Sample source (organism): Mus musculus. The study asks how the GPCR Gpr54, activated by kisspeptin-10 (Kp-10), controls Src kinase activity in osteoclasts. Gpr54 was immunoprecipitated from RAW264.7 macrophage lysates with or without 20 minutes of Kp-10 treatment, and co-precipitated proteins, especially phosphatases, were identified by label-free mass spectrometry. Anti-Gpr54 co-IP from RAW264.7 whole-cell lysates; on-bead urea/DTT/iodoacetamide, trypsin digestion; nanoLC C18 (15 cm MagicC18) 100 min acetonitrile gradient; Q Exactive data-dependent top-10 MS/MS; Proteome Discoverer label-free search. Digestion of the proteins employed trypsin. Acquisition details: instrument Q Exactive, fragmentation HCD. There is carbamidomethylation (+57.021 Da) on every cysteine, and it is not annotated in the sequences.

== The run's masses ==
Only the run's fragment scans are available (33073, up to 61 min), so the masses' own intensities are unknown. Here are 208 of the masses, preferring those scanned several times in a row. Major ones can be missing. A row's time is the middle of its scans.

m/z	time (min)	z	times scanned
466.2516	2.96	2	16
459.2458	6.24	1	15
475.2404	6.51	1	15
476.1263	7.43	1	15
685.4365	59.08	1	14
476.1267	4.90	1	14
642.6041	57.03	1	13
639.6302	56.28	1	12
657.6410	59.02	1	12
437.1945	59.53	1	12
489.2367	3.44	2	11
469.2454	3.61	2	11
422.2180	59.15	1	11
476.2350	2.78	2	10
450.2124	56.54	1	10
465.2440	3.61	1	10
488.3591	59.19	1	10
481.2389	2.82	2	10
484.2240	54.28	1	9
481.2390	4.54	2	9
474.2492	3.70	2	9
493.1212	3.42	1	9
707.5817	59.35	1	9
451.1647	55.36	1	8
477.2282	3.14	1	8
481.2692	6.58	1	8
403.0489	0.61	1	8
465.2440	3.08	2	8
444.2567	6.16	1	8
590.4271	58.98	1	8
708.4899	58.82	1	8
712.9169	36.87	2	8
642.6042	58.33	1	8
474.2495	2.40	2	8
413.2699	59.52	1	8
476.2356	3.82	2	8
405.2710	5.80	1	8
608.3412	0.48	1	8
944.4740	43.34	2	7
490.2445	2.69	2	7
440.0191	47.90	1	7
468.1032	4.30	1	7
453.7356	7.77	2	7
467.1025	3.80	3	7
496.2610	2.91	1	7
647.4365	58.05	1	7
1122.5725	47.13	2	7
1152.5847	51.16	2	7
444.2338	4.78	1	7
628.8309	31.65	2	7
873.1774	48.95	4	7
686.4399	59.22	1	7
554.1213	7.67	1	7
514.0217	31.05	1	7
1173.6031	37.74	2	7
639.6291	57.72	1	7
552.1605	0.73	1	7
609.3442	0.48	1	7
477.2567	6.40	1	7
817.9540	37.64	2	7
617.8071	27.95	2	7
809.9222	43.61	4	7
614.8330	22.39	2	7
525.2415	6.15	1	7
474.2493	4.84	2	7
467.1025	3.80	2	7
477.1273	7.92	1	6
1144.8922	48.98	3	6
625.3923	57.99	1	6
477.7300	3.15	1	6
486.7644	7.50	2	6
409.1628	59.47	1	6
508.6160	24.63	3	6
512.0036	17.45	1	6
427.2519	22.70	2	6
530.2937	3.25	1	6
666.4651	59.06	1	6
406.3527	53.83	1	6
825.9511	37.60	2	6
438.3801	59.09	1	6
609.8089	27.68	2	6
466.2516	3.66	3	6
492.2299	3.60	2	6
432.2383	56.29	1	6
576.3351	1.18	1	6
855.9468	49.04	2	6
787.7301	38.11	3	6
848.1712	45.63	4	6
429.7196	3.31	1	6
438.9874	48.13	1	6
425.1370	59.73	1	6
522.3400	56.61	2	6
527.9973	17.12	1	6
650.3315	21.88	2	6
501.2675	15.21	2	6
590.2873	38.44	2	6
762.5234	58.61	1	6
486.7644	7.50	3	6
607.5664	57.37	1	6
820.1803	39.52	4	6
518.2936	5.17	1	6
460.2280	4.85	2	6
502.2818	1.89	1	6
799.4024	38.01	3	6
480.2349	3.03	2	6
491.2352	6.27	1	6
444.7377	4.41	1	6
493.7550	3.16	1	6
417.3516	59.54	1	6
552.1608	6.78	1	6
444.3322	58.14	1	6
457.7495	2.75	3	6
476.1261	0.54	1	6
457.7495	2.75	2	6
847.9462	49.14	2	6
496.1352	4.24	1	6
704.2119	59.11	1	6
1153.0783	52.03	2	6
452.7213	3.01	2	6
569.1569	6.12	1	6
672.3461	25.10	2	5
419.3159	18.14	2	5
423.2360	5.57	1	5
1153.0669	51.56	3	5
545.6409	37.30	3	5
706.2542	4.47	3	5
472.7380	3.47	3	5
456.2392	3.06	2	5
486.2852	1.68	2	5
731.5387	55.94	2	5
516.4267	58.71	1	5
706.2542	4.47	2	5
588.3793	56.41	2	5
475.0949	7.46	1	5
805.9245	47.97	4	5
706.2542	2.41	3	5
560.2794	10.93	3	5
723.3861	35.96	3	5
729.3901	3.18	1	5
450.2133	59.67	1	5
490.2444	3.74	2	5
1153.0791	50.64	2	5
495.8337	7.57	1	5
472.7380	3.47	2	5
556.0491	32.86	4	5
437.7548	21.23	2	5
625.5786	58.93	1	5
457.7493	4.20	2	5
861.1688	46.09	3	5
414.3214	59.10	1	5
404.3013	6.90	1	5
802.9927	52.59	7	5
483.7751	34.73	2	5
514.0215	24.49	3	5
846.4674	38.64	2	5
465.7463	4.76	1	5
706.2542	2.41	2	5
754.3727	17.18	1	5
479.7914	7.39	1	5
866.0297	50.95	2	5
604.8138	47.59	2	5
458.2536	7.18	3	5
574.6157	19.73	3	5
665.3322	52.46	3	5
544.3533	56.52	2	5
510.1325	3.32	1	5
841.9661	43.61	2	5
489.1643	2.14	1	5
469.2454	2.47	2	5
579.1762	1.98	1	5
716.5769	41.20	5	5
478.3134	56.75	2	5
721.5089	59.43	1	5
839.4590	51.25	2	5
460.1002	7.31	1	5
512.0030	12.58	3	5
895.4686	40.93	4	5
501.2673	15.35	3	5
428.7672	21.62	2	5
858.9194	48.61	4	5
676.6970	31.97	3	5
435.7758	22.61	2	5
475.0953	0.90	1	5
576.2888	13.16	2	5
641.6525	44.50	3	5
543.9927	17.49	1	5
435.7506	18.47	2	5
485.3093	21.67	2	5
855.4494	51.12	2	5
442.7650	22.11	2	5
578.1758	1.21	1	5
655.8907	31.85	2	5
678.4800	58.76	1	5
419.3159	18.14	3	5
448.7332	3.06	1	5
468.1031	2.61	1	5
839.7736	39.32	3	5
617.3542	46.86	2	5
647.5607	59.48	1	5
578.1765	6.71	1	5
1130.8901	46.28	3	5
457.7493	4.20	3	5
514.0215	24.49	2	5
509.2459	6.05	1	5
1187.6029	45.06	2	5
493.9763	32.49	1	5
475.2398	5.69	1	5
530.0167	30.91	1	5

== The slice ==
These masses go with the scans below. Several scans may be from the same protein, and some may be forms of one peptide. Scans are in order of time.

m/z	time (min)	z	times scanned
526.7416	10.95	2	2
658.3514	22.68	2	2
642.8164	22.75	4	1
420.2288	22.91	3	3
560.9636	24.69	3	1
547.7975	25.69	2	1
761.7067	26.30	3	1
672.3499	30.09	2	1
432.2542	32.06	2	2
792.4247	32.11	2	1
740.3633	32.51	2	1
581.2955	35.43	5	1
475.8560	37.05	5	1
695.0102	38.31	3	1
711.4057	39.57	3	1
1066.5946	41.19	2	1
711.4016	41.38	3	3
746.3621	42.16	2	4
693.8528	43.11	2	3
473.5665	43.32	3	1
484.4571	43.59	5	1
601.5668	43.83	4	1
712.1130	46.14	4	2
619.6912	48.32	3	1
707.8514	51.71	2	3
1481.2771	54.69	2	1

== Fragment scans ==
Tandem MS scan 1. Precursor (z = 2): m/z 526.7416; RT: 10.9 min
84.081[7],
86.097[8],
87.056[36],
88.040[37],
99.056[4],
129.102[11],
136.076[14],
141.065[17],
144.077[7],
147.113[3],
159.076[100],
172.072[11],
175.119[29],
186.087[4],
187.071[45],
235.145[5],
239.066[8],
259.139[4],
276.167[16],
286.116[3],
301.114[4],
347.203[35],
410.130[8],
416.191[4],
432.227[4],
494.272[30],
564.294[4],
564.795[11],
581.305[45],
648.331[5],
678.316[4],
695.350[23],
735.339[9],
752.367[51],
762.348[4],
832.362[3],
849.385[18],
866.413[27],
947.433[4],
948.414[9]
Marked peaks:
| m/z | ion |
|---|---|
| 159.076 | a(2)+ |
| 752.367 | y(7)+ |
| 187.071 | b(2)+ |
| 581.305 | y(5)+ |
| 88.040 | a(1)+ |
| 87.056 | imm(N) |
| 347.203 | y(3)+ |
| 494.272 | y(4)+ |
| 175.119 | y(1)+ |
| 866.413 | y(8)+ |
| 695.350 | y(6)+ |
| 849.385 | y(8)-NH3+ |
| 276.167 | y(2)+ |
| 172.072 | int NG |
| 735.339 | y(7)-NH3+ |
| 144.077 | int NG-CO |
| 186.087 | int AN |
| 259.139 | y(2)-NH3+ |
| 301.114 | b(3)+ |
| 678.316 | y(6)-NH3+ |
| 286.116 | int NGN |
Leading candidate: DANGNSFATR - confident
From: Small ribosomal subunit protein eS4 (Rps4x, P62702)

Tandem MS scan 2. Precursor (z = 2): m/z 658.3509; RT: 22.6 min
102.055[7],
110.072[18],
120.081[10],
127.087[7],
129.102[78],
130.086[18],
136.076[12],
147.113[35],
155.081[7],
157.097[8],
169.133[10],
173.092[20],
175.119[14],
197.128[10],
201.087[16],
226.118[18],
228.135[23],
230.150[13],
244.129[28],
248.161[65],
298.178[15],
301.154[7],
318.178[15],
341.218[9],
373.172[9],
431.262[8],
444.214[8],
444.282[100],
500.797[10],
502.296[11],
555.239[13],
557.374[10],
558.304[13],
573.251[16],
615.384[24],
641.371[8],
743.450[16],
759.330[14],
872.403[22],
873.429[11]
Marked peaks:
| m/z | ion |
|---|---|
| 444.282 | y(4)+ |
| 129.102 | y(1)-H2O+ |
| 248.161 | y(2)+ |
| 147.113 | y(1)+ |
| 244.129 | int DK |
| 872.403 | b(7)+ |
| 173.092 | a(2)+ |
| 130.086 | y(1)-NH3+ |
| 573.251 | b(5)+ |
| 201.087 | b(2)+ |
| 743.450 | y(6)+ |
| 298.178 | int PVT |
| 759.330 | b(6)+ |
| 230.150 | y(2)-H2O+ |
| 555.239 | b(5)-H2O+ |
| 558.304 | y(9)++ |
| 197.128 | int PV |
| 169.133 | int PV-CO |
| 557.374 | y(5)+ |
| 500.797 | y(8)++ |
| 373.172 | int EDK |
| 444.214 | b(4)+ |
| 102.055 | imm(E) |
Leading candidate: AEDKEWIPVTK - confident
From: Small ribosomal subunit protein uS5 (Rps2, P25444)

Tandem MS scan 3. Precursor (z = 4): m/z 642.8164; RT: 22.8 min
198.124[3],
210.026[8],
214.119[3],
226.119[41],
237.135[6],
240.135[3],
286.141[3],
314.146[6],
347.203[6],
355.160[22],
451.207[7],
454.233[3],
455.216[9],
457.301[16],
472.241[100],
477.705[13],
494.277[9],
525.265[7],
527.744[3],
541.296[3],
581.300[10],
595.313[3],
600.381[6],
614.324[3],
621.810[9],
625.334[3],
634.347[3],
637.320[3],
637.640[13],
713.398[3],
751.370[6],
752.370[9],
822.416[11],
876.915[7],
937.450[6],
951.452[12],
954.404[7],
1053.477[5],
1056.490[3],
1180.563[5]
Marked peaks:
| m/z | ion |
|---|---|
| 477.705 | b(8)++ |
| 581.300 | y(5)+ |
| 494.277 | y(4)+ |
| 752.370 | y(7)+ |
| 451.207 | b(3)+ |
| 954.404 | b(8)+ |
| 314.146 | b(2)+ |
| 347.203 | y(3)+ |
| 937.450 | y(9)+ |
| 1180.563 | y(11)+ |
| 1053.477 | b(9)+ |
Leading candidate: [Formyl]-ERHPGSFDVVHVKDANGNSFATR - unlikely
From: Small ribosomal subunit protein eS4 (Rps4x, P62702), if the peptide is right

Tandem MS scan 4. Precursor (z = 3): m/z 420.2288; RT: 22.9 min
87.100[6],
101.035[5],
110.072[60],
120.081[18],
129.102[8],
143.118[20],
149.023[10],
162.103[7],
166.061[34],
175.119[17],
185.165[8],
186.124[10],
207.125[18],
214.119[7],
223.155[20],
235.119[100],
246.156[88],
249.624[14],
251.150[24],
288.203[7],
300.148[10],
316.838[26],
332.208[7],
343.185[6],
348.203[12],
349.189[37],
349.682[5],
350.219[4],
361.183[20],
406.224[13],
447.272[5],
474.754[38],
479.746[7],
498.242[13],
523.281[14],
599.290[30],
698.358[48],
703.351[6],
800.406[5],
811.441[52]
Marked peaks:
| m/z | ion |
|---|---|
| 235.119 | int PH |
| 246.156 | y(2)+ |
| 110.072 | imm(H) |
| 811.441 | y(7)+ |
| 698.358 | y(6)+ |
| 474.754 | y(8)++ |
| 349.189 | y(9)+++ |
| 599.290 | y(5)+ |
| 316.838 | y(8)+++ |
| 251.150 | int HL |
| 223.155 | int HL-CO |
| 361.183 | y(3)+ |
| 207.125 | int PH-CO |
| 175.119 | y(1)+ |
| 249.624 | y(4)++ |
| 523.281 | y(9)++ |
| 406.224 | y(7)++ |
| 498.242 | y(4)+ |
| 348.203 | int IPH |
| 300.148 | y(5)++ |
| 186.124 | a(2)+ |
| 214.119 | b(2)+ |
| 349.682 | y(6)++ |
| 447.272 | int PHLV |
| 101.035 | b(1)+ |
| 350.219 | int HLV |
Leading candidate: [Carbamyl]-GIPHLVTHDAR - probable
From: Small ribosomal subunit protein eS4 (Rps4x, P62702)

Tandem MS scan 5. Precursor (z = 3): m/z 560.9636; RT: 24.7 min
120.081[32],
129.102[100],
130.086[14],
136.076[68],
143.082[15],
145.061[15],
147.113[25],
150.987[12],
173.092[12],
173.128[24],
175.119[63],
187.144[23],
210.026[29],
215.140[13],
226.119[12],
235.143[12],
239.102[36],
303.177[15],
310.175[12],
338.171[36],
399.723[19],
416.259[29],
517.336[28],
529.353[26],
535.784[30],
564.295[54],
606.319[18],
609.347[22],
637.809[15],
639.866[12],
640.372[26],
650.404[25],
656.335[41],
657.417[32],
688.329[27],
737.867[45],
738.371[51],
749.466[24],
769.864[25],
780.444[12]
Marked peaks:
| m/z | ion |
|---|---|
| 175.119 | y(1)+ |
| 416.259 | y(3)+ |
| 640.372 | y(5)-NH3+ |
| 529.353 | y(4)+ |
| 145.061 | b(2)+ |
| 303.177 | y(2)+ |
| 639.866 | y(10)++ |
Leading candidate: SGEEHDKLQQLLQR - confident
From: rRNA biogenesis protein RRP36 (Rrp36, A0A3B2WB30)

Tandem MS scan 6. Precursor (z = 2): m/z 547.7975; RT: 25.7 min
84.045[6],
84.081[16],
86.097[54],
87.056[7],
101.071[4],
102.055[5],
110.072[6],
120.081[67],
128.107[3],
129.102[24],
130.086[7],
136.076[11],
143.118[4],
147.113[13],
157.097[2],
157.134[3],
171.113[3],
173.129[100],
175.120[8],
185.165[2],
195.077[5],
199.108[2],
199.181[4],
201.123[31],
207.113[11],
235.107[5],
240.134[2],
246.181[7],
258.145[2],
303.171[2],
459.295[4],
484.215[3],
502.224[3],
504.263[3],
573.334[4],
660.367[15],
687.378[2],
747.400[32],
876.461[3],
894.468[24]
Marked peaks:
| m/z | ion |
|---|---|
| 173.129 | a(2)+ |
| 120.081 | imm(F) |
| 86.097 | imm(L/I) |
| 747.400 | y(8)+ |
| 201.123 | b(2)+ |
| 894.468 | y(9)+ |
| 129.102 | y(1)-H2O+ |
| 84.081 | imm(K-NH3) |
| 660.367 | y(7)+ |
| 147.113 | y(1)+ |
| 207.113 | int FS-CO |
| 87.056 | imm(N) |
| 130.086 | y(1)-NH3+ |
| 246.181 | y(2)+ |
| 235.107 | int FS |
| 459.295 | y(5)+ |
| 573.334 | y(6)+ |
| 876.461 | y(9)-H2O+ |
| 157.097 | int GV |
Leading candidate: SLFSSNGGVVK - confident
From: Polypyrimidine tract-binding protein 1 (Ptbp1, P17225)

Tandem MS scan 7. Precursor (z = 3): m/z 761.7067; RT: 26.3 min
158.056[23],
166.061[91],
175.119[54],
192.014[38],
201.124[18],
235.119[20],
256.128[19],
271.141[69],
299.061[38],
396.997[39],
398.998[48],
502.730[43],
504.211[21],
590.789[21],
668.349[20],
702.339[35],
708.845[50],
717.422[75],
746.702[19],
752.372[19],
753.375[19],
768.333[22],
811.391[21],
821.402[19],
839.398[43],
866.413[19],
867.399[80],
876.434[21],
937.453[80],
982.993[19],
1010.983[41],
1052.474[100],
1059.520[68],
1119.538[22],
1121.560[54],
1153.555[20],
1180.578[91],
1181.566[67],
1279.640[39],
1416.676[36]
Against scan 1, the neutral mass is about 1230.63 Da heavier. The peaks in common include scan 1's y(1)+, y(7)+ and y(8)+.
Marked peaks:
| m/z | ion |
|---|---|
| 1052.474 | y(10)+ |
| 1180.578 | y(11)+ |
| 166.061 | b(1)+ |
| 937.453 | y(9)+ |
| 867.399 | b(8)+ |
| 1059.520 | y(20)++ |
| 175.119 | y(1)+ |
| 708.845 | y(13)++ |
| 502.730 | b(9)++ |
| 1010.983 | y(19)++ |
| 1279.640 | y(12)+ |
| 1416.676 | y(13)+ |
| 768.333 | b(7)+ |
| 504.211 | int PGSFD |
| 590.789 | y(11)++ |
| 235.119 | a(2)+ |
| 866.413 | y(8)+ |
| 752.372 | y(7)+ |
Leading candidate: [Formyl]-HPGSFDVVHVKDANGNSFATR - likely
From: Small ribosomal subunit protein eS4 (Rps4x, P62702), if the peptide is right

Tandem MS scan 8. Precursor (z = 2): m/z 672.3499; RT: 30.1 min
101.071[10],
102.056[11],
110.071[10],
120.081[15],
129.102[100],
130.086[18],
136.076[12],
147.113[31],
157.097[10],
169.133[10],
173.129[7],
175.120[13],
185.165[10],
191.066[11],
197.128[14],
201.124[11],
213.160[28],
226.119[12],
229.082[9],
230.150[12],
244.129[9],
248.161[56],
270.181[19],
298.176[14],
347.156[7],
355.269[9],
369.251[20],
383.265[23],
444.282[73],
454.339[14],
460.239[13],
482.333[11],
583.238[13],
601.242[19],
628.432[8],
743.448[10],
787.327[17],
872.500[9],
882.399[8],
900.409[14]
Against scan 2, this peptide measures about 28.00 Da heavier. The peaks in common include that scan's y(1)+, y(2)+, y(4)+ and y(6)+. Moved by the same mass: that scan's b(2)+ to 229.082, b(5)+ to 601.242, b(6)+ to 787.327, b(7)+ to 900.409.
Marked peaks:
| m/z | ion |
|---|---|
| 129.102 | y(1)-H2O+ |
| 444.282 | y(4)+ |
| 248.161 | y(2)+ |
| 147.113 | y(1)+ |
| 601.242 | b(5)+ |
| 270.181 | y(5)-H2O++ |
| 130.086 | y(1)-NH3+ |
| 787.327 | b(6)+ |
| 197.128 | int PV |
| 900.409 | b(7)+ |
| 298.176 | int PVT |
| 583.238 | b(5)-H2O+ |
| 230.150 | y(2)-H2O+ |
| 201.124 | int VT |
| 102.056 | imm(E) |
| 743.448 | y(6)+ |
| 169.133 | int PV-CO |
| 229.082 | b(2)+ |
| 244.129 | int DK |
| 882.399 | b(7)-H2O+ |
| 173.129 | int VT-CO |
Leading candidate: [Formyl]-AEDKEWIPVTK - probable
From: Small ribosomal subunit protein uS5 (Rps2, P25444)

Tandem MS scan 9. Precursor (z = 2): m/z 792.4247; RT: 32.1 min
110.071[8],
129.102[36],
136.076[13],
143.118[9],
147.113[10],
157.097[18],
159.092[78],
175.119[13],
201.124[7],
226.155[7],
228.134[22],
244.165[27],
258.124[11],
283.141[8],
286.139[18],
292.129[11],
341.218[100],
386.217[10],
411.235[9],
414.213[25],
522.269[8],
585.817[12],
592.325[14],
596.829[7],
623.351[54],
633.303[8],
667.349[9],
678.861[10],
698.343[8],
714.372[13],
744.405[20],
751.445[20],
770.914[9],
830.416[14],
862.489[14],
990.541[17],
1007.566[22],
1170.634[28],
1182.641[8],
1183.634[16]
Marked peaks:
| m/z | ion |
|---|---|
| 341.218 | y(3)+ |
| 159.092 | imm(W) |
| 623.351 | y(6)+ |
| 129.102 | a(1)+ |
| 244.165 | y(2)+ |
| 1007.566 | y(9)+ |
| 751.445 | y(7)+ |
| 157.097 | b(1)+ |
| 990.541 | y(9)-NH3+ |
| 714.372 | y(12)++ |
| 147.113 | y(1)+ |
| 411.235 | int QKPG |
| 283.141 | int PGQ |
| 226.155 | y(2)-H2O+ |
Leading candidate: [Carbamyl]-LSWFQQKPGQPPK - probable

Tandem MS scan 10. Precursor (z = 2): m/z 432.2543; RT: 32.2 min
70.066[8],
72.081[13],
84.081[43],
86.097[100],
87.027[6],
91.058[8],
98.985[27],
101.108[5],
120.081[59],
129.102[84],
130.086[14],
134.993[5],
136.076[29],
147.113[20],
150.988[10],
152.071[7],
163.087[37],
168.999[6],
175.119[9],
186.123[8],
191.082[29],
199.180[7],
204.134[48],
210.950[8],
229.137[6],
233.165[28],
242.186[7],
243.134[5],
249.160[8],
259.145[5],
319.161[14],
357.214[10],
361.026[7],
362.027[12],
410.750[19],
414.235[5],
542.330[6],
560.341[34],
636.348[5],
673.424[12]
Marked peaks:
| m/z | ion |
|---|---|
| 86.097 | imm(L/I) |
| 129.102 | y(1)-H2O+ |
| 120.081 | imm(F) |
| 204.134 | y(2)+ |
| 84.081 | imm(K-NH3) |
| 163.087 | a(1)+ |
| 560.341 | y(5)+ |
| 191.082 | b(1)+ |
| 147.113 | y(1)+ |
| 319.161 | y(3)+ |
| 130.086 | y(1)-NH3+ |
| 673.424 | y(6)+ |
| 357.214 | int KID |
| 186.123 | y(2)-H2O+ |
| 242.186 | int IK |
| 542.330 | y(5)-H2O+ |
| 414.235 | y(4)-H2O+ |
| 101.108 | imm(K) |
Leading candidate: [Carbamyl]-FIKIDGK - probable
From: Small ribosomal subunit protein eS4 (Rps4x, P62702)

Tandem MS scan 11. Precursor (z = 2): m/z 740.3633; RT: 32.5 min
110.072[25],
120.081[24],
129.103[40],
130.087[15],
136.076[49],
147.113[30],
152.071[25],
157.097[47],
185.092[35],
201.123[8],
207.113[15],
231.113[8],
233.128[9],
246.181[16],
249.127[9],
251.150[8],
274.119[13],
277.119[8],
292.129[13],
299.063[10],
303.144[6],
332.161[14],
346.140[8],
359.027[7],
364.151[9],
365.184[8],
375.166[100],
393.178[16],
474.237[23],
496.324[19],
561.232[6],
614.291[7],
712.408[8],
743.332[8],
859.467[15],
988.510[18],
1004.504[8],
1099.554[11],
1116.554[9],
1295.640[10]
Marked peaks: no assignments
Leading candidate: none found

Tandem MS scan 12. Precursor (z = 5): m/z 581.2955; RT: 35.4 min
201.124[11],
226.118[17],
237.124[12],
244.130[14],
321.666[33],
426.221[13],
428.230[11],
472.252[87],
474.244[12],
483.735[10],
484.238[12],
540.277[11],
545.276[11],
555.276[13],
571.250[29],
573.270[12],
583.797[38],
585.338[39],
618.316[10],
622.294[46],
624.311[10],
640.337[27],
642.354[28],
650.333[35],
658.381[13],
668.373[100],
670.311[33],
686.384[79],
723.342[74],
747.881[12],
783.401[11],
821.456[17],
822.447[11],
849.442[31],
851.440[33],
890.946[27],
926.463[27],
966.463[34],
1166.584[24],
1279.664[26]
Marked peaks: no assignments
Leading candidate: no peptide assigned

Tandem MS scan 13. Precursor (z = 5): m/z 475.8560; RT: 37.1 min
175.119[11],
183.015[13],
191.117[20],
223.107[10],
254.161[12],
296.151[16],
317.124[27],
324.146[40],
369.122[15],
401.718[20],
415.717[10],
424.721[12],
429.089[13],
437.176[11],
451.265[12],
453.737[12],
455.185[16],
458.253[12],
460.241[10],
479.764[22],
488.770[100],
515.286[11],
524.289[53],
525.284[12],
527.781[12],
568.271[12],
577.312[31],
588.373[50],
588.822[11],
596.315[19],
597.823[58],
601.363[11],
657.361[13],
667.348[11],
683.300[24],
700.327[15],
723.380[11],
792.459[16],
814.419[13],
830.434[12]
Marked peaks:
| m/z | ion |
|---|---|
| 488.770 | y(9)++ |
| 597.823 | y(11)++ |
| 524.289 | y(10)++ |
| 324.146 | b(2)+ |
| 683.300 | b(5)+ |
| 479.764 | y(9)-H2O++ |
| 191.117 | y(3)++ |
| 596.315 | int PRPSTG |
| 455.185 | b(3)+ |
| 296.151 | a(2)+ |
| 568.271 | b(4)+ |
| 254.161 | int PR |
| 453.737 | b(7)-H2O++ |
| 667.348 | y(13)-NH3++ |
| 723.380 | y(7)+ |
| 588.822 | y(11)-H2O++ |
| 437.176 | b(3)-H2O+ |
| 515.286 | y(10)-H2O++ |
Leading candidate: HWMLDKLTGVFAPRPSTGPHK - probable
From: Small ribosomal subunit protein eS4 (Rps4x, P62702)

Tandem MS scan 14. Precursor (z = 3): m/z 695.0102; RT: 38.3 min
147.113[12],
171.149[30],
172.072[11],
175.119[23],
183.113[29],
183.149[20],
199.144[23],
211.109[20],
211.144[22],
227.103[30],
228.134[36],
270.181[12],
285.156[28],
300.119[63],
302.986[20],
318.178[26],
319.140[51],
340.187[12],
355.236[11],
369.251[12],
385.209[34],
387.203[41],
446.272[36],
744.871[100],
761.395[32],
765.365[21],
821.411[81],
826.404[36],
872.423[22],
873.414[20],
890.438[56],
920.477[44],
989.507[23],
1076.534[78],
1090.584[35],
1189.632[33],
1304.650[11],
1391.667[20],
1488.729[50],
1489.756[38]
Marked peaks:
| m/z | ion |
|---|---|
| 744.871 | y(13)++ |
| 1076.534 | y(9)+ |
| 300.119 | int PSD |
| 890.438 | y(7)+ |
| 319.140 | int NGF |
| 1488.729 | y(13)+ |
| 228.134 | b(2)+ |
| 826.404 | y(14)++ |
| 446.272 | y(4)+ |
| 1189.632 | y(10)+ |
| 761.395 | y(6)+ |
| 285.156 | b(3)+ |
| 318.178 | y(3)+ |
| 989.507 | y(8)+ |
| 872.423 | y(7)-H2O+ |
| 873.414 | y(7)-NH3+ |
| 211.109 | b(2)-NH3+ |
| 147.113 | y(1)+ |
| 1304.650 | y(11)+ |
| 172.072 | int NG |
Leading candidate: INGFYPSDISVEWEKNGK - confident

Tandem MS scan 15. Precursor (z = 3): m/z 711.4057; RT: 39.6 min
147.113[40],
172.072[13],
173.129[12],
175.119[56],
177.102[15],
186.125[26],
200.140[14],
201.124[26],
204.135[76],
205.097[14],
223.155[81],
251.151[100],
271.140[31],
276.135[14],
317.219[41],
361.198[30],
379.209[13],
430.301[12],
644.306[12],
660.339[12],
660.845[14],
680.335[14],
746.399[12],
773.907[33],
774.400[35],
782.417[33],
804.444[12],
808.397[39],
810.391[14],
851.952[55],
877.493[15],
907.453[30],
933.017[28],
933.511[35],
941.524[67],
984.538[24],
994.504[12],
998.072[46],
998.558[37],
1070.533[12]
Marked peaks:
| m/z | ion |
|---|---|
| 251.151 | b(2)+ |
| 223.155 | a(2)+ |
| 204.135 | y(2)+ |
| 941.524 | y(16)++ |
| 851.952 | b(14)++ |
| 998.072 | y(17)++ |
| 317.219 | y(3)+ |
| 147.113 | y(1)+ |
| 933.511 | y(16)-NH3++ M+1 |
| 773.907 | b(13)++ |
| 271.140 | int NK[Formyl] |
| 361.198 | b(3)-H2O+ |
| 933.017 | y(16)-NH3++ |
| 186.125 | y(2)-H2O+ |
| 984.538 | b(17)-H2O++ |
| 877.493 | y(15)++ |
| 660.845 | b(11)++ M+1 |
| 379.209 | b(3)+ |
| 430.301 | y(4)+ |
| 660.339 | b(11)++ |
Leading candidate: HLQLAIRNDEELNK[Formyl]LLGK - probable
From: Histone H2A type 2-A (Hist2h2aa1, Q6GSS7) (or a close relative)

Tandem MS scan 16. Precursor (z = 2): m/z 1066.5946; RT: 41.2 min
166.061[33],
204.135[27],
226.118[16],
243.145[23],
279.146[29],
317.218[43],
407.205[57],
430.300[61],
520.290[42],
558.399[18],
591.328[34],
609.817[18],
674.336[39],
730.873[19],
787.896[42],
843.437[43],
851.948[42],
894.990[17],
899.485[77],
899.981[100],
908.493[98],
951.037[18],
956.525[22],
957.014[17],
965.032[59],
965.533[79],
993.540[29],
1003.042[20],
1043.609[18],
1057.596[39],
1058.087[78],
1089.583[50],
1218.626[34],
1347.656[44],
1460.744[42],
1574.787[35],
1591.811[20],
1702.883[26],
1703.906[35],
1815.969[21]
The same neutral mass as scan 15, in a different charge state, but 2 min later. A modification may sit on another residue here, which would move the fragments between the two sites. Recurring here: that scan's b(14)++, y(2)+, y(3)+ and y(4)+.
Marked peaks:
| m/z | ion |
|---|---|
| 899.981 | b(15)-NH3++ |
| 908.493 | b(15)++ |
| 965.533 | b(16)++ M+1 |
| 1058.087 | precursor-NH3++ |
| 899.485 | b(15)-H2O++ |
| 430.300 | y(4)+ |
| 965.032 | b(16)++ |
| 407.205 | b(3)+ |
| 1089.583 | b(9)+ |
| 1347.656 | b(11)+ |
| 843.437 | b(14)-NH3++ |
| 317.218 | y(3)+ |
| 1460.744 | b(12)+ |
| 851.948 | b(14)++ |
| 520.290 | b(4)+ |
| 787.896 | b(13)++ |
| 1057.596 | precursor-H2O++ |
| 674.336 | b(11)++ |
| 1574.787 | b(13)+ |
| 591.328 | b(5)+ |
| 1218.626 | b(10)+ |
| 166.061 | b(1)+ |
| 279.146 | b(2)+ |
| 993.540 | b(17)++ |
| 204.135 | y(2)+ |
| 1702.883 | b(14)+ |
| 243.145 | int NK |
| 1815.969 | b(15)+ |
| 730.873 | b(12)++ |
| 558.399 | y(5)+ |
| 609.817 | b(10)++ |
| 1043.609 | y(9)+ |
Leading candidate: [Formyl]-HLQLAIRNDEELNKLLGK - probable
From: Histone H2A type 2-A (Hist2h2aa1, Q6GSS7) (or a close relative)

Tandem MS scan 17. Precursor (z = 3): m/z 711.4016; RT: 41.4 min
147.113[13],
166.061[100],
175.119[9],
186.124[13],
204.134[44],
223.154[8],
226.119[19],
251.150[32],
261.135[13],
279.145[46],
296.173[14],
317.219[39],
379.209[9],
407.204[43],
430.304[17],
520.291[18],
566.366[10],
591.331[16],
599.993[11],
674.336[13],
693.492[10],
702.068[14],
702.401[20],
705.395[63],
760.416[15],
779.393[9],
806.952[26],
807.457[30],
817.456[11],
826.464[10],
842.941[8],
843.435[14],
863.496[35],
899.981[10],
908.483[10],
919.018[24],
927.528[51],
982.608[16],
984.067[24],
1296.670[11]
The same neutral mass as scan 16, at another charge and at about the same time. The peaks in common include scan 16's b(3)+, b(4)+, b(5)+, b(11)++, b(15)++, y(2)+, y(3)+ and y(4)+.
Marked peaks:
| m/z | ion |
|---|---|
| 166.061 | b(1)+ |
| 705.395 | precursor-H2O+++ |
| 927.528 | y(16)++ |
| 279.145 | b(2)+ |
| 204.134 | y(2)+ |
| 407.204 | b(3)+ |
| 317.219 | y(3)+ |
| 863.496 | y(15)++ |
| 251.150 | a(2)+ |
| 807.457 | y(14)++ M+1 |
| 806.952 | y(14)++ |
| 919.018 | y(16)-NH3++ |
| 984.067 | y(17)++ |
| 520.291 | b(4)+ |
| 430.304 | y(4)+ |
| 591.331 | b(5)+ |
| 843.435 | b(14)-NH3++ |
| 147.113 | y(1)+ |
| 674.336 | b(11)++ |
| 261.135 | b(2)-H2O+ |
| 186.124 | y(2)-H2O+ |
| 899.981 | b(15)-NH3++ |
| 908.483 | b(15)++ |
| 379.209 | a(3)+ |
| 779.393 | b(13)-NH3++ |
| 842.941 | b(14)-H2O++ |
Leading candidate: [Formyl]-HLQLAIRNDEELNKLLGK - probable
From: Histone H2A type 2-A (Hist2h2aa1, Q6GSS7) (or a close relative)

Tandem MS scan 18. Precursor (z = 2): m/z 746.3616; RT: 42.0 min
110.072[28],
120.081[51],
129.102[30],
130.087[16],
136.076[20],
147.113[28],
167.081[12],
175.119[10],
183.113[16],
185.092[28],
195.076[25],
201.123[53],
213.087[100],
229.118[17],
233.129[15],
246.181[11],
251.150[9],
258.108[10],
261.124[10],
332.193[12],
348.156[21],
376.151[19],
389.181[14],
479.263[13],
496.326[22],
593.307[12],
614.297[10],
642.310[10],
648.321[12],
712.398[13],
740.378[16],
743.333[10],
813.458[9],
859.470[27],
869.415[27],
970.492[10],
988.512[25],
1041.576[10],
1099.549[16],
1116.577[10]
Marked peaks:
| m/z | ion |
|---|---|
| 213.087 | b(2)+ |
| 120.081 | imm(F) |
| 129.102 | y(1)-H2O+ |
| 147.113 | y(1)+ |
| 110.072 | imm(H) |
| 185.092 | a(2)+ |
| 859.470 | y(7)+ |
| 195.076 | b(2)-H2O+ |
| 988.512 | y(8)+ |
| 496.326 | y(4)+ |
| 348.156 | a(3)+ |
| 136.076 | imm(Y) |
| 376.151 | b(3)+ |
| 130.087 | y(1)-NH3+ |
| 1099.549 | y(9)-NH3+ |
| 233.129 | int PY-CO |
| 389.181 | int PYQ |
| 712.398 | y(6)+ |
| 246.181 | y(2)+ |
| 258.108 | int QE |
| 970.492 | y(8)-H2O+ |
| 1116.577 | y(9)+ |
| 261.124 | int PY |
| 251.150 | int HL |
Leading candidate: [Formyl]-SPYQEFTDHLVK - probable
From: Small ribosomal subunit protein uS5 (Rps2, P25444)

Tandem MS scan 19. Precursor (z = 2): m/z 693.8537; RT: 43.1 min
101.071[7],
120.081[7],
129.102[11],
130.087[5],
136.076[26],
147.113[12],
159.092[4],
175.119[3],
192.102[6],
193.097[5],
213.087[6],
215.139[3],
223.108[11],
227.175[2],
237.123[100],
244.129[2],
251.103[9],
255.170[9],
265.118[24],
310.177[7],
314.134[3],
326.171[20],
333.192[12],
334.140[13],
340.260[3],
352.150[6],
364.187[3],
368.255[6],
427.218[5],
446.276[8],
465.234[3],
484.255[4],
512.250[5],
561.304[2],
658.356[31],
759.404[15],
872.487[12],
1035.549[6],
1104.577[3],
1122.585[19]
Marked peaks:
| m/z | ion |
|---|---|
| 237.123 | a(2)+ |
| 658.356 | y(5)+ |
| 136.076 | imm(Y) |
| 265.118 | b(2)+ |
| 326.171 | int PDL |
| 1122.585 | y(9)+ |
| 759.404 | y(6)+ |
| 334.140 | b(3)-H2O+ |
| 872.487 | y(7)+ |
| 333.192 | y(2)+ |
| 147.113 | y(1)+ |
| 129.102 | y(1)-H2O+ |
| 223.108 | int YS-CO |
| 251.103 | int YS |
| 446.276 | y(3)+ |
| 352.150 | b(3)+ |
| 1035.549 | y(8)+ |
| 213.087 | int PD |
| 512.250 | int PDLW |
| 130.087 | y(1)-NH3+ |
| 427.218 | int LTPD |
| 159.092 | imm(W) |
| 465.234 | int SYLT |
| 314.134 | int TPD |
| 364.187 | int SYL |
| 215.139 | int LT |
| 1104.577 | y(9)-H2O+ |
| 561.304 | y(4)+ |
Leading candidate: TYSYLTPDLWK - confident
From: Small ribosomal subunit protein uS5 (Rps2, P25444)

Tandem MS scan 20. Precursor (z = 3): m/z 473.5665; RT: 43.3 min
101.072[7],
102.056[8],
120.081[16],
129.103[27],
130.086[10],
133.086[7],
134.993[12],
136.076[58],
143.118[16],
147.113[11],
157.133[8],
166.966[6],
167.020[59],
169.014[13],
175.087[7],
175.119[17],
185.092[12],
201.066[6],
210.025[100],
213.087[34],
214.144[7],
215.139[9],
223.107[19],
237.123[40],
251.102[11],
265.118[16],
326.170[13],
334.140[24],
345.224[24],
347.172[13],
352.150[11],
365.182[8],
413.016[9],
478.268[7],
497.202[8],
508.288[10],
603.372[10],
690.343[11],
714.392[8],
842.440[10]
Compared with scan 19, the neutral mass is about 31.98 Da heavier. Recurring here: that scan's b(2)+, b(3)+ and y(1)+. Moved by the same mass: that scan's y(2)+ to 365.182, y(3)+ to 478.268, y(5)+ to 690.343.
Marked peaks:
| m/z | ion |
|---|---|
| 136.076 | imm(Y) |
| 237.123 | a(2)+ |
| 129.103 | y(1)-H2O+ |
| 334.140 | b(3)-H2O+ |
| 265.118 | b(2)+ |
| 347.172 | y(2)-H2O+ |
| 326.170 | int PDL |
| 147.113 | y(1)+ |
| 690.343 | y(5)+ |
| 352.150 | b(3)+ |
| 130.086 | y(1)-NH3+ |
| 365.182 | y(2)+ |
| 497.202 | b(4)-H2O+ |
| 478.268 | y(3)+ |
Leading candidate: TYSYLTPDLW[Dioxidation]K - probable
From: Small ribosomal subunit protein uS5 (Rps2, P25444)

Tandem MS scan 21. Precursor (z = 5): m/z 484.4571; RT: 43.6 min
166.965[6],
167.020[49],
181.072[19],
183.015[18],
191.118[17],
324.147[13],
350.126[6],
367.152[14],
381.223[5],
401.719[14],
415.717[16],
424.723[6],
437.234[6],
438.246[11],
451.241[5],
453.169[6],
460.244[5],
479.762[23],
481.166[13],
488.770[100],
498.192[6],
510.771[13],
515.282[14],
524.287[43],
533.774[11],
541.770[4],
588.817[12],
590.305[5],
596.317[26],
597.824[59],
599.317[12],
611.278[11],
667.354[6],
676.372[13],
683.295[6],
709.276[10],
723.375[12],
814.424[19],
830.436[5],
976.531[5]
Relative to scan 13, the neutral mass is about 43.01 Da heavier. Shared peaks include scan 13's y(3)++, y(7)+, y(9)++, y(10)++ and y(11)++. Shifted by that mass: scan 13's b(2)+ to 367.152, b(3)+ to 498.192, b(4)+ to 611.278.
Marked peaks:
| m/z | ion |
|---|---|
| 488.770 | y(9)++ |
| 597.824 | y(11)++ |
| 524.287 | y(10)++ |
| 596.317 | int PRPSTG |
| 479.762 | y(9)-H2O++ |
| 181.072 | b(1)+ |
| 191.118 | y(3)++ |
| 367.152 | b(2)+ |
| 515.282 | y(10)-H2O++ |
| 723.375 | y(7)+ |
| 588.817 | y(11)-H2O++ |
| 438.246 | y(4)+ |
| 611.278 | b(4)+ |
| 498.192 | b(3)+ |
| 667.354 | y(13)-NH3++ |
| 381.223 | y(3)+ |
| 976.531 | y(9)+ |
Leading candidate: [Carbamyl]-HWMLDKLTGVFAPRPSTGPHK - probable
From: Small ribosomal subunit protein eS4 (Rps4x, P62702)

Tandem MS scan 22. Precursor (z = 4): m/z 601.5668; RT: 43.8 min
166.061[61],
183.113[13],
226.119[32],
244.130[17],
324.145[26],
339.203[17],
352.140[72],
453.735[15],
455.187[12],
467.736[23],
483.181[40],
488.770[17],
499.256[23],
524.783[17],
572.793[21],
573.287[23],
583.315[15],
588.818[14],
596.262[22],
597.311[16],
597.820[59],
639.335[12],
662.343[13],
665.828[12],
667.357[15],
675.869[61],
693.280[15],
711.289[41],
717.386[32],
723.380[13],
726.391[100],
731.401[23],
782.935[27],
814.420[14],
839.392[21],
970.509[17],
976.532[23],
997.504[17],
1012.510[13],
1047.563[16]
Compared with scan 13, this peptide measures about 27.99 Da heavier. Shared peaks include scan 13's y(7)+, y(9)++ and y(11)++. Moved by the same mass: scan 13's b(2)+ to 352.140, b(3)+ to 483.181, b(4)+ to 596.262, b(5)+ to 711.289.
Marked peaks:
| m/z | ion |
|---|---|
| 726.391 | y(14)++ |
| 352.140 | b(2)+ |
| 675.869 | y(13)++ |
| 166.061 | b(1)+ |
| 597.820 | y(11)++ |
| 711.289 | b(5)+ |
| 483.181 | b(3)+ |
| 717.386 | y(14)-H2O++ |
| 782.935 | y(15)++ |
| 324.145 | a(2)+ |
| 976.532 | y(9)+ |
| 467.736 | b(7)-H2O++ |
| 596.262 | b(4)+ |
| 839.392 | b(6)+ |
| 244.130 | int DK |
| 488.770 | y(9)++ |
| 597.311 | precursor-NH3++++ |
| 1047.563 | y(10)+ |
| 667.357 | y(13)-NH3++ |
| 693.280 | b(5)-H2O+ |
| 588.818 | y(11)-H2O++ |
| 723.380 | y(7)+ |
| 455.187 | a(3)+ |
Leading candidate: [Formyl]-HWMLDKLTGVFAPRPSTGPHK - probable
From: Small ribosomal subunit protein eS4 (Rps4x, P62702)

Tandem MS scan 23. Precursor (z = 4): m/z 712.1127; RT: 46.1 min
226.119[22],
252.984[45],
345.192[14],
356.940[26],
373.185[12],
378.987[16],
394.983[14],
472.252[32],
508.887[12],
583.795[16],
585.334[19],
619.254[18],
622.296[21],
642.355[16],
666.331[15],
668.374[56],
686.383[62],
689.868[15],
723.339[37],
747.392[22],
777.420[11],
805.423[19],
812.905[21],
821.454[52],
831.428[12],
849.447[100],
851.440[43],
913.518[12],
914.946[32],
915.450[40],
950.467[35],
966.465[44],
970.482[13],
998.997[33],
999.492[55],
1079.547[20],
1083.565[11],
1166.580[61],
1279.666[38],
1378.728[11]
Marked peaks:
| m/z | ion |
|---|---|
| 849.447 | b(7)+ |
| 686.383 | b(6)+ |
| 1166.580 | y(10)+ |
| 668.374 | b(6)-H2O+ |
| 999.492 | y(18)++ M+1 |
| 821.454 | a(7)+ |
| 966.465 | y(8)+ |
| 851.440 | y(7)+ |
| 915.450 | y(16)++ M+1 |
| 1279.666 | y(11)+ |
| 723.339 | y(6)+ |
| 950.467 | y(17)++ |
| 998.997 | y(18)++ |
| 914.946 | y(16)++ |
| 472.252 | b(4)+ |
| 747.392 | y(13)++ |
| 226.119 | int PAG |
| 622.296 | y(5)+ |
| 812.905 | y(14)++ |
| 1079.547 | y(9)+ |
| 585.334 | b(5)+ |
| 619.254 | int PAGFMD |
| 583.795 | y(10)++ |
| 666.331 | y(18)+++ |
| 689.868 | y(12)++ |
| 831.428 | b(7)-H2O+ |
| 373.185 | int RTD |
| 1378.728 | y(12)+ |
Leading candidate: VRTDITYPAGFMDVISIDKTGENFR - confident
From: Small ribosomal subunit protein eS4 (Rps4x, P62702)

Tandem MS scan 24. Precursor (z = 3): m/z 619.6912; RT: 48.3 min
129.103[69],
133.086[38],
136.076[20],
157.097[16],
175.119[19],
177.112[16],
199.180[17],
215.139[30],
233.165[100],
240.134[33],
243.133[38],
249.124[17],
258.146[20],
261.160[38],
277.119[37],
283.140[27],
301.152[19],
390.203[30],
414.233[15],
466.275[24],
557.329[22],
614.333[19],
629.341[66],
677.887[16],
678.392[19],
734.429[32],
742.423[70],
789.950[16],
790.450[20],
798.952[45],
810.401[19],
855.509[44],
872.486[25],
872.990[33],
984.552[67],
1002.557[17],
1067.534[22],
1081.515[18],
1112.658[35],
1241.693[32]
Marked peaks:
| m/z | ion |
|---|---|
| 233.165 | a(2)+ |
| 742.423 | y(5)+ |
| 129.103 | y(1)-H2O+ |
| 984.552 | y(7)+ |
| 629.341 | y(4)+ |
| 798.952 | y(12)++ |
| 855.509 | y(6)+ |
| 261.160 | b(2)+ |
| 243.133 | int EL |
| 277.119 | int FE |
| 1112.658 | y(8)+ |
| 872.990 | y(13)++ M+1 |
| 240.134 | int EK-H2O |
| 1241.693 | y(9)+ |
| 734.429 | y(11)++ |
| 390.203 | b(3)+ |
| 215.139 | int EL-CO |
| 872.486 | y(13)++ |
| 466.275 | y(3)+ |
| 790.450 | y(12)-NH3++ |
| 136.076 | imm(Y) |
| 258.146 | int EK |
| 678.392 | y(10)++ M+1 |
| 1002.557 | b(8)+ |
| 249.124 | int FE-CO |
| 677.887 | y(10)++ |
| 789.950 | y(12)-H2O++ |
Leading candidate: LFELLEKEILYYRK - confident
From: SWI/SNF-related matrix-associated actin-dependent regulator of chromatin subfamily A member 5 (Smarca5, Q91ZW3) (or a close relative)

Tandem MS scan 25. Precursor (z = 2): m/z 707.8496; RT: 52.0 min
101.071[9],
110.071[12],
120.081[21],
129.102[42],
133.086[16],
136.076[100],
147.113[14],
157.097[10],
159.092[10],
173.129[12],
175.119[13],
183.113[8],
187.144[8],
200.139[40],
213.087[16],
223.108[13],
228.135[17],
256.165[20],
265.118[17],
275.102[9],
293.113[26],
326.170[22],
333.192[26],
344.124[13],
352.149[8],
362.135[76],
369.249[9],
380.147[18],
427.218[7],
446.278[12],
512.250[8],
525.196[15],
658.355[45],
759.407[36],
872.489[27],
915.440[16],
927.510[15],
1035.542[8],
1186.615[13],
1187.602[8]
Relative to scan 19, this peptide measures about 27.99 Da heavier. The peaks in common include scan 19's y(1)+, y(2)+, y(3)+, y(5)+, y(6)+, y(7)+ and y(8)+. Shifted by that mass: that scan's b(2)+ to 293.113, b(3)+ to 380.147.
Marked peaks:
| m/z | ion |
|---|---|
| 136.076 | imm(Y) |
| 362.135 | b(3)-H2O+ |
| 658.355 | y(5)+ |
| 129.102 | y(1)-H2O+ |
| 759.407 | y(6)+ |
| 872.489 | y(7)+ |
| 333.192 | y(2)+ |
| 293.113 | b(2)+ |
| 326.170 | int PDL |
| 380.147 | b(3)+ |
| 265.118 | a(2)+ |
| 213.087 | int PD |
| 525.196 | b(4)-H2O+ |
| 147.113 | y(1)+ |
| 446.278 | y(3)+ |
| 159.092 | imm(W) |
| 275.102 | b(2)-H2O+ |
| 1035.542 | y(8)+ |
| 352.149 | a(3)+ |
| 512.250 | int PDLW |
| 427.218 | int LTPD |
Leading candidate: [Formyl]-TYSYLTPDLWK - probable
From: Small ribosomal subunit protein uS5 (Rps2, P25444)

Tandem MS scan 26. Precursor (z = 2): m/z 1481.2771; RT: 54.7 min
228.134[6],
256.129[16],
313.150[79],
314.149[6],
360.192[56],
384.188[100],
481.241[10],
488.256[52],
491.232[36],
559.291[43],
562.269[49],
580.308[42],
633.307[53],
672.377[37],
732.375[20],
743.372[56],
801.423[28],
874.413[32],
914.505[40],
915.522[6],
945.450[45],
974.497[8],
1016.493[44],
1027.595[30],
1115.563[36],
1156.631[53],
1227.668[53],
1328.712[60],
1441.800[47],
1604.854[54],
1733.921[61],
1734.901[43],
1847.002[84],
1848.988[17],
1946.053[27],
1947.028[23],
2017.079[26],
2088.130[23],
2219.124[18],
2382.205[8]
Marked peaks:
| m/z | ion |
|---|---|
| 384.188 | b(5)+ |
| 1847.002 | y(17)+ |
| 313.150 | b(4)+ |
| 1733.921 | y(16)+ |
| 1328.712 | y(13)+ |
| 743.372 | b(8)+ |
| 360.192 | int PVY |
| 1604.854 | y(15)+ |
| 633.307 | int PVYMAA |
| 1227.668 | y(12)+ |
| 1156.631 | y(11)+ |
| 488.256 | y(5)+ |
| 562.269 | int PVYMA |
| 1441.800 | y(14)+ |
| 945.450 | b(10)+ |
| 1016.493 | b(11)+ |
| 1734.901 | b(17)+ |
| 559.291 | y(6)+ |
| 580.308 | b(7)+ |
| 914.505 | y(9)+ |
| 672.377 | y(7)+ |
| 491.232 | int PVYM |
| 1115.563 | b(12)+ |
| 874.413 | b(9)+ |
| 1027.595 | y(10)+ |
| 801.423 | y(8)+ |
| 1946.053 | y(18)+ |
| 2017.079 | y(19)+ |
| 2088.130 | y(20)+ |
| 256.129 | b(3)+ |
| 481.241 | b(6)+ |
| 2382.205 | y(22)+ |
| 314.149 | int AGNA |
| 228.134 | a(3)+ |
Leading candidate: [Formyl]-VGAGAPVYMAAVLEYLTAEILELAGNAAR - probable
From: Histone H2A type 2-A (Hist2h2aa1, Q6GSS7) (or a close relative)

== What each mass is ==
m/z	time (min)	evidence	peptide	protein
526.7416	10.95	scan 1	DANGNSFATR	Rps4x
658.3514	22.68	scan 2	AEDKEWIPVTK	Rps2
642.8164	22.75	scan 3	[Formyl]-ERHPGSFDVVHVKDANGNSFATR (only a guess)	Rps4x, if the peptide is right
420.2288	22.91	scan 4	[Carbamyl]-GIPHLVTHDAR	Rps4x
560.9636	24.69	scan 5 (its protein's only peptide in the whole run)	SGEEHDKLQQLLQR	Rrp36 (rests on one peptide)
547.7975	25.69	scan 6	SLFSSNGGVVK	Ptbp1
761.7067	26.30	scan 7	[Formyl]-HPGSFDVVHVKDANGNSFATR (uncertain)	Rps4x, if the peptide is right
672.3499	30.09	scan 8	[Formyl]-AEDKEWIPVTK	Rps2
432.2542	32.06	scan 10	[Carbamyl]-FIKIDGK	Rps4x
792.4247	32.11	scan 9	[Carbamyl]-LSWFQQKPGQPPK	-
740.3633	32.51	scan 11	unknown	-
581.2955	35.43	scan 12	unknown	-
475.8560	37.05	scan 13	HWMLDKLTGVFAPRPSTGPHK	Rps4x
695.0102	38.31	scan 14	INGFYPSDISVEWEKNGK	-
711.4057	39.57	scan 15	HLQLAIRNDEELNK[Formyl]LLGK	Hist2h2aa1 (or a close relative)
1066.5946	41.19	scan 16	[Formyl]-HLQLAIRNDEELNKLLGK	Hist2h2aa1 (or a close relative)
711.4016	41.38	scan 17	[Formyl]-HLQLAIRNDEELNKLLGK	Hist2h2aa1 (or a close relative)
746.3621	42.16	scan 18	[Formyl]-SPYQEFTDHLVK	Rps2
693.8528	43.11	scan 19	TYSYLTPDLWK	Rps2
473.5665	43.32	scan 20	TYSYLTPDLW[Dioxidation]K	Rps2
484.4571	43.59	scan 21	[Carbamyl]-HWMLDKLTGVFAPRPSTGPHK	Rps4x
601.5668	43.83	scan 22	[Formyl]-HWMLDKLTGVFAPRPSTGPHK	Rps4x
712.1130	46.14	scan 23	VRTDITYPAGFMDVISIDKTGENFR	Rps4x
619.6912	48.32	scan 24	LFELLEKEILYYRK	Smarca5 (or a close relative)
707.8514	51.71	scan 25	[Formyl]-TYSYLTPDLWK	Rps2
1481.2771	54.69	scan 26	[Formyl]-VGAGAPVYMAAVLEYLTAEILELAGNAAR	Hist2h2aa1 (or a close relative)

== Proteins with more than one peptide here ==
- Scans 1, 4, 10, 13, 21, 22 and 23: 5 peptides of Small ribosomal subunit protein eS4 (Rps4x, P62702). These scans cover residues 17-37, 69-100, 135-145 and 212-221 of its 263 residues. Scans 3 and 7 may belong here too.
- Scans 2, 8, 18, 19, 20 and 25: 3 peptides of Small ribosomal subunit protein uS5 (Rps2, P25444). These scans cover residues 55-65, 247-257 and 264-275 of its 293 residues.
- Scans 15, 16, 17 and 26: 2 peptides of Histone H2A type 2-A (Hist2h2aa1, Q6GSS7). These scans cover residues 44-72 and 83-100 of its 130 residues. Each could also come from a close relative.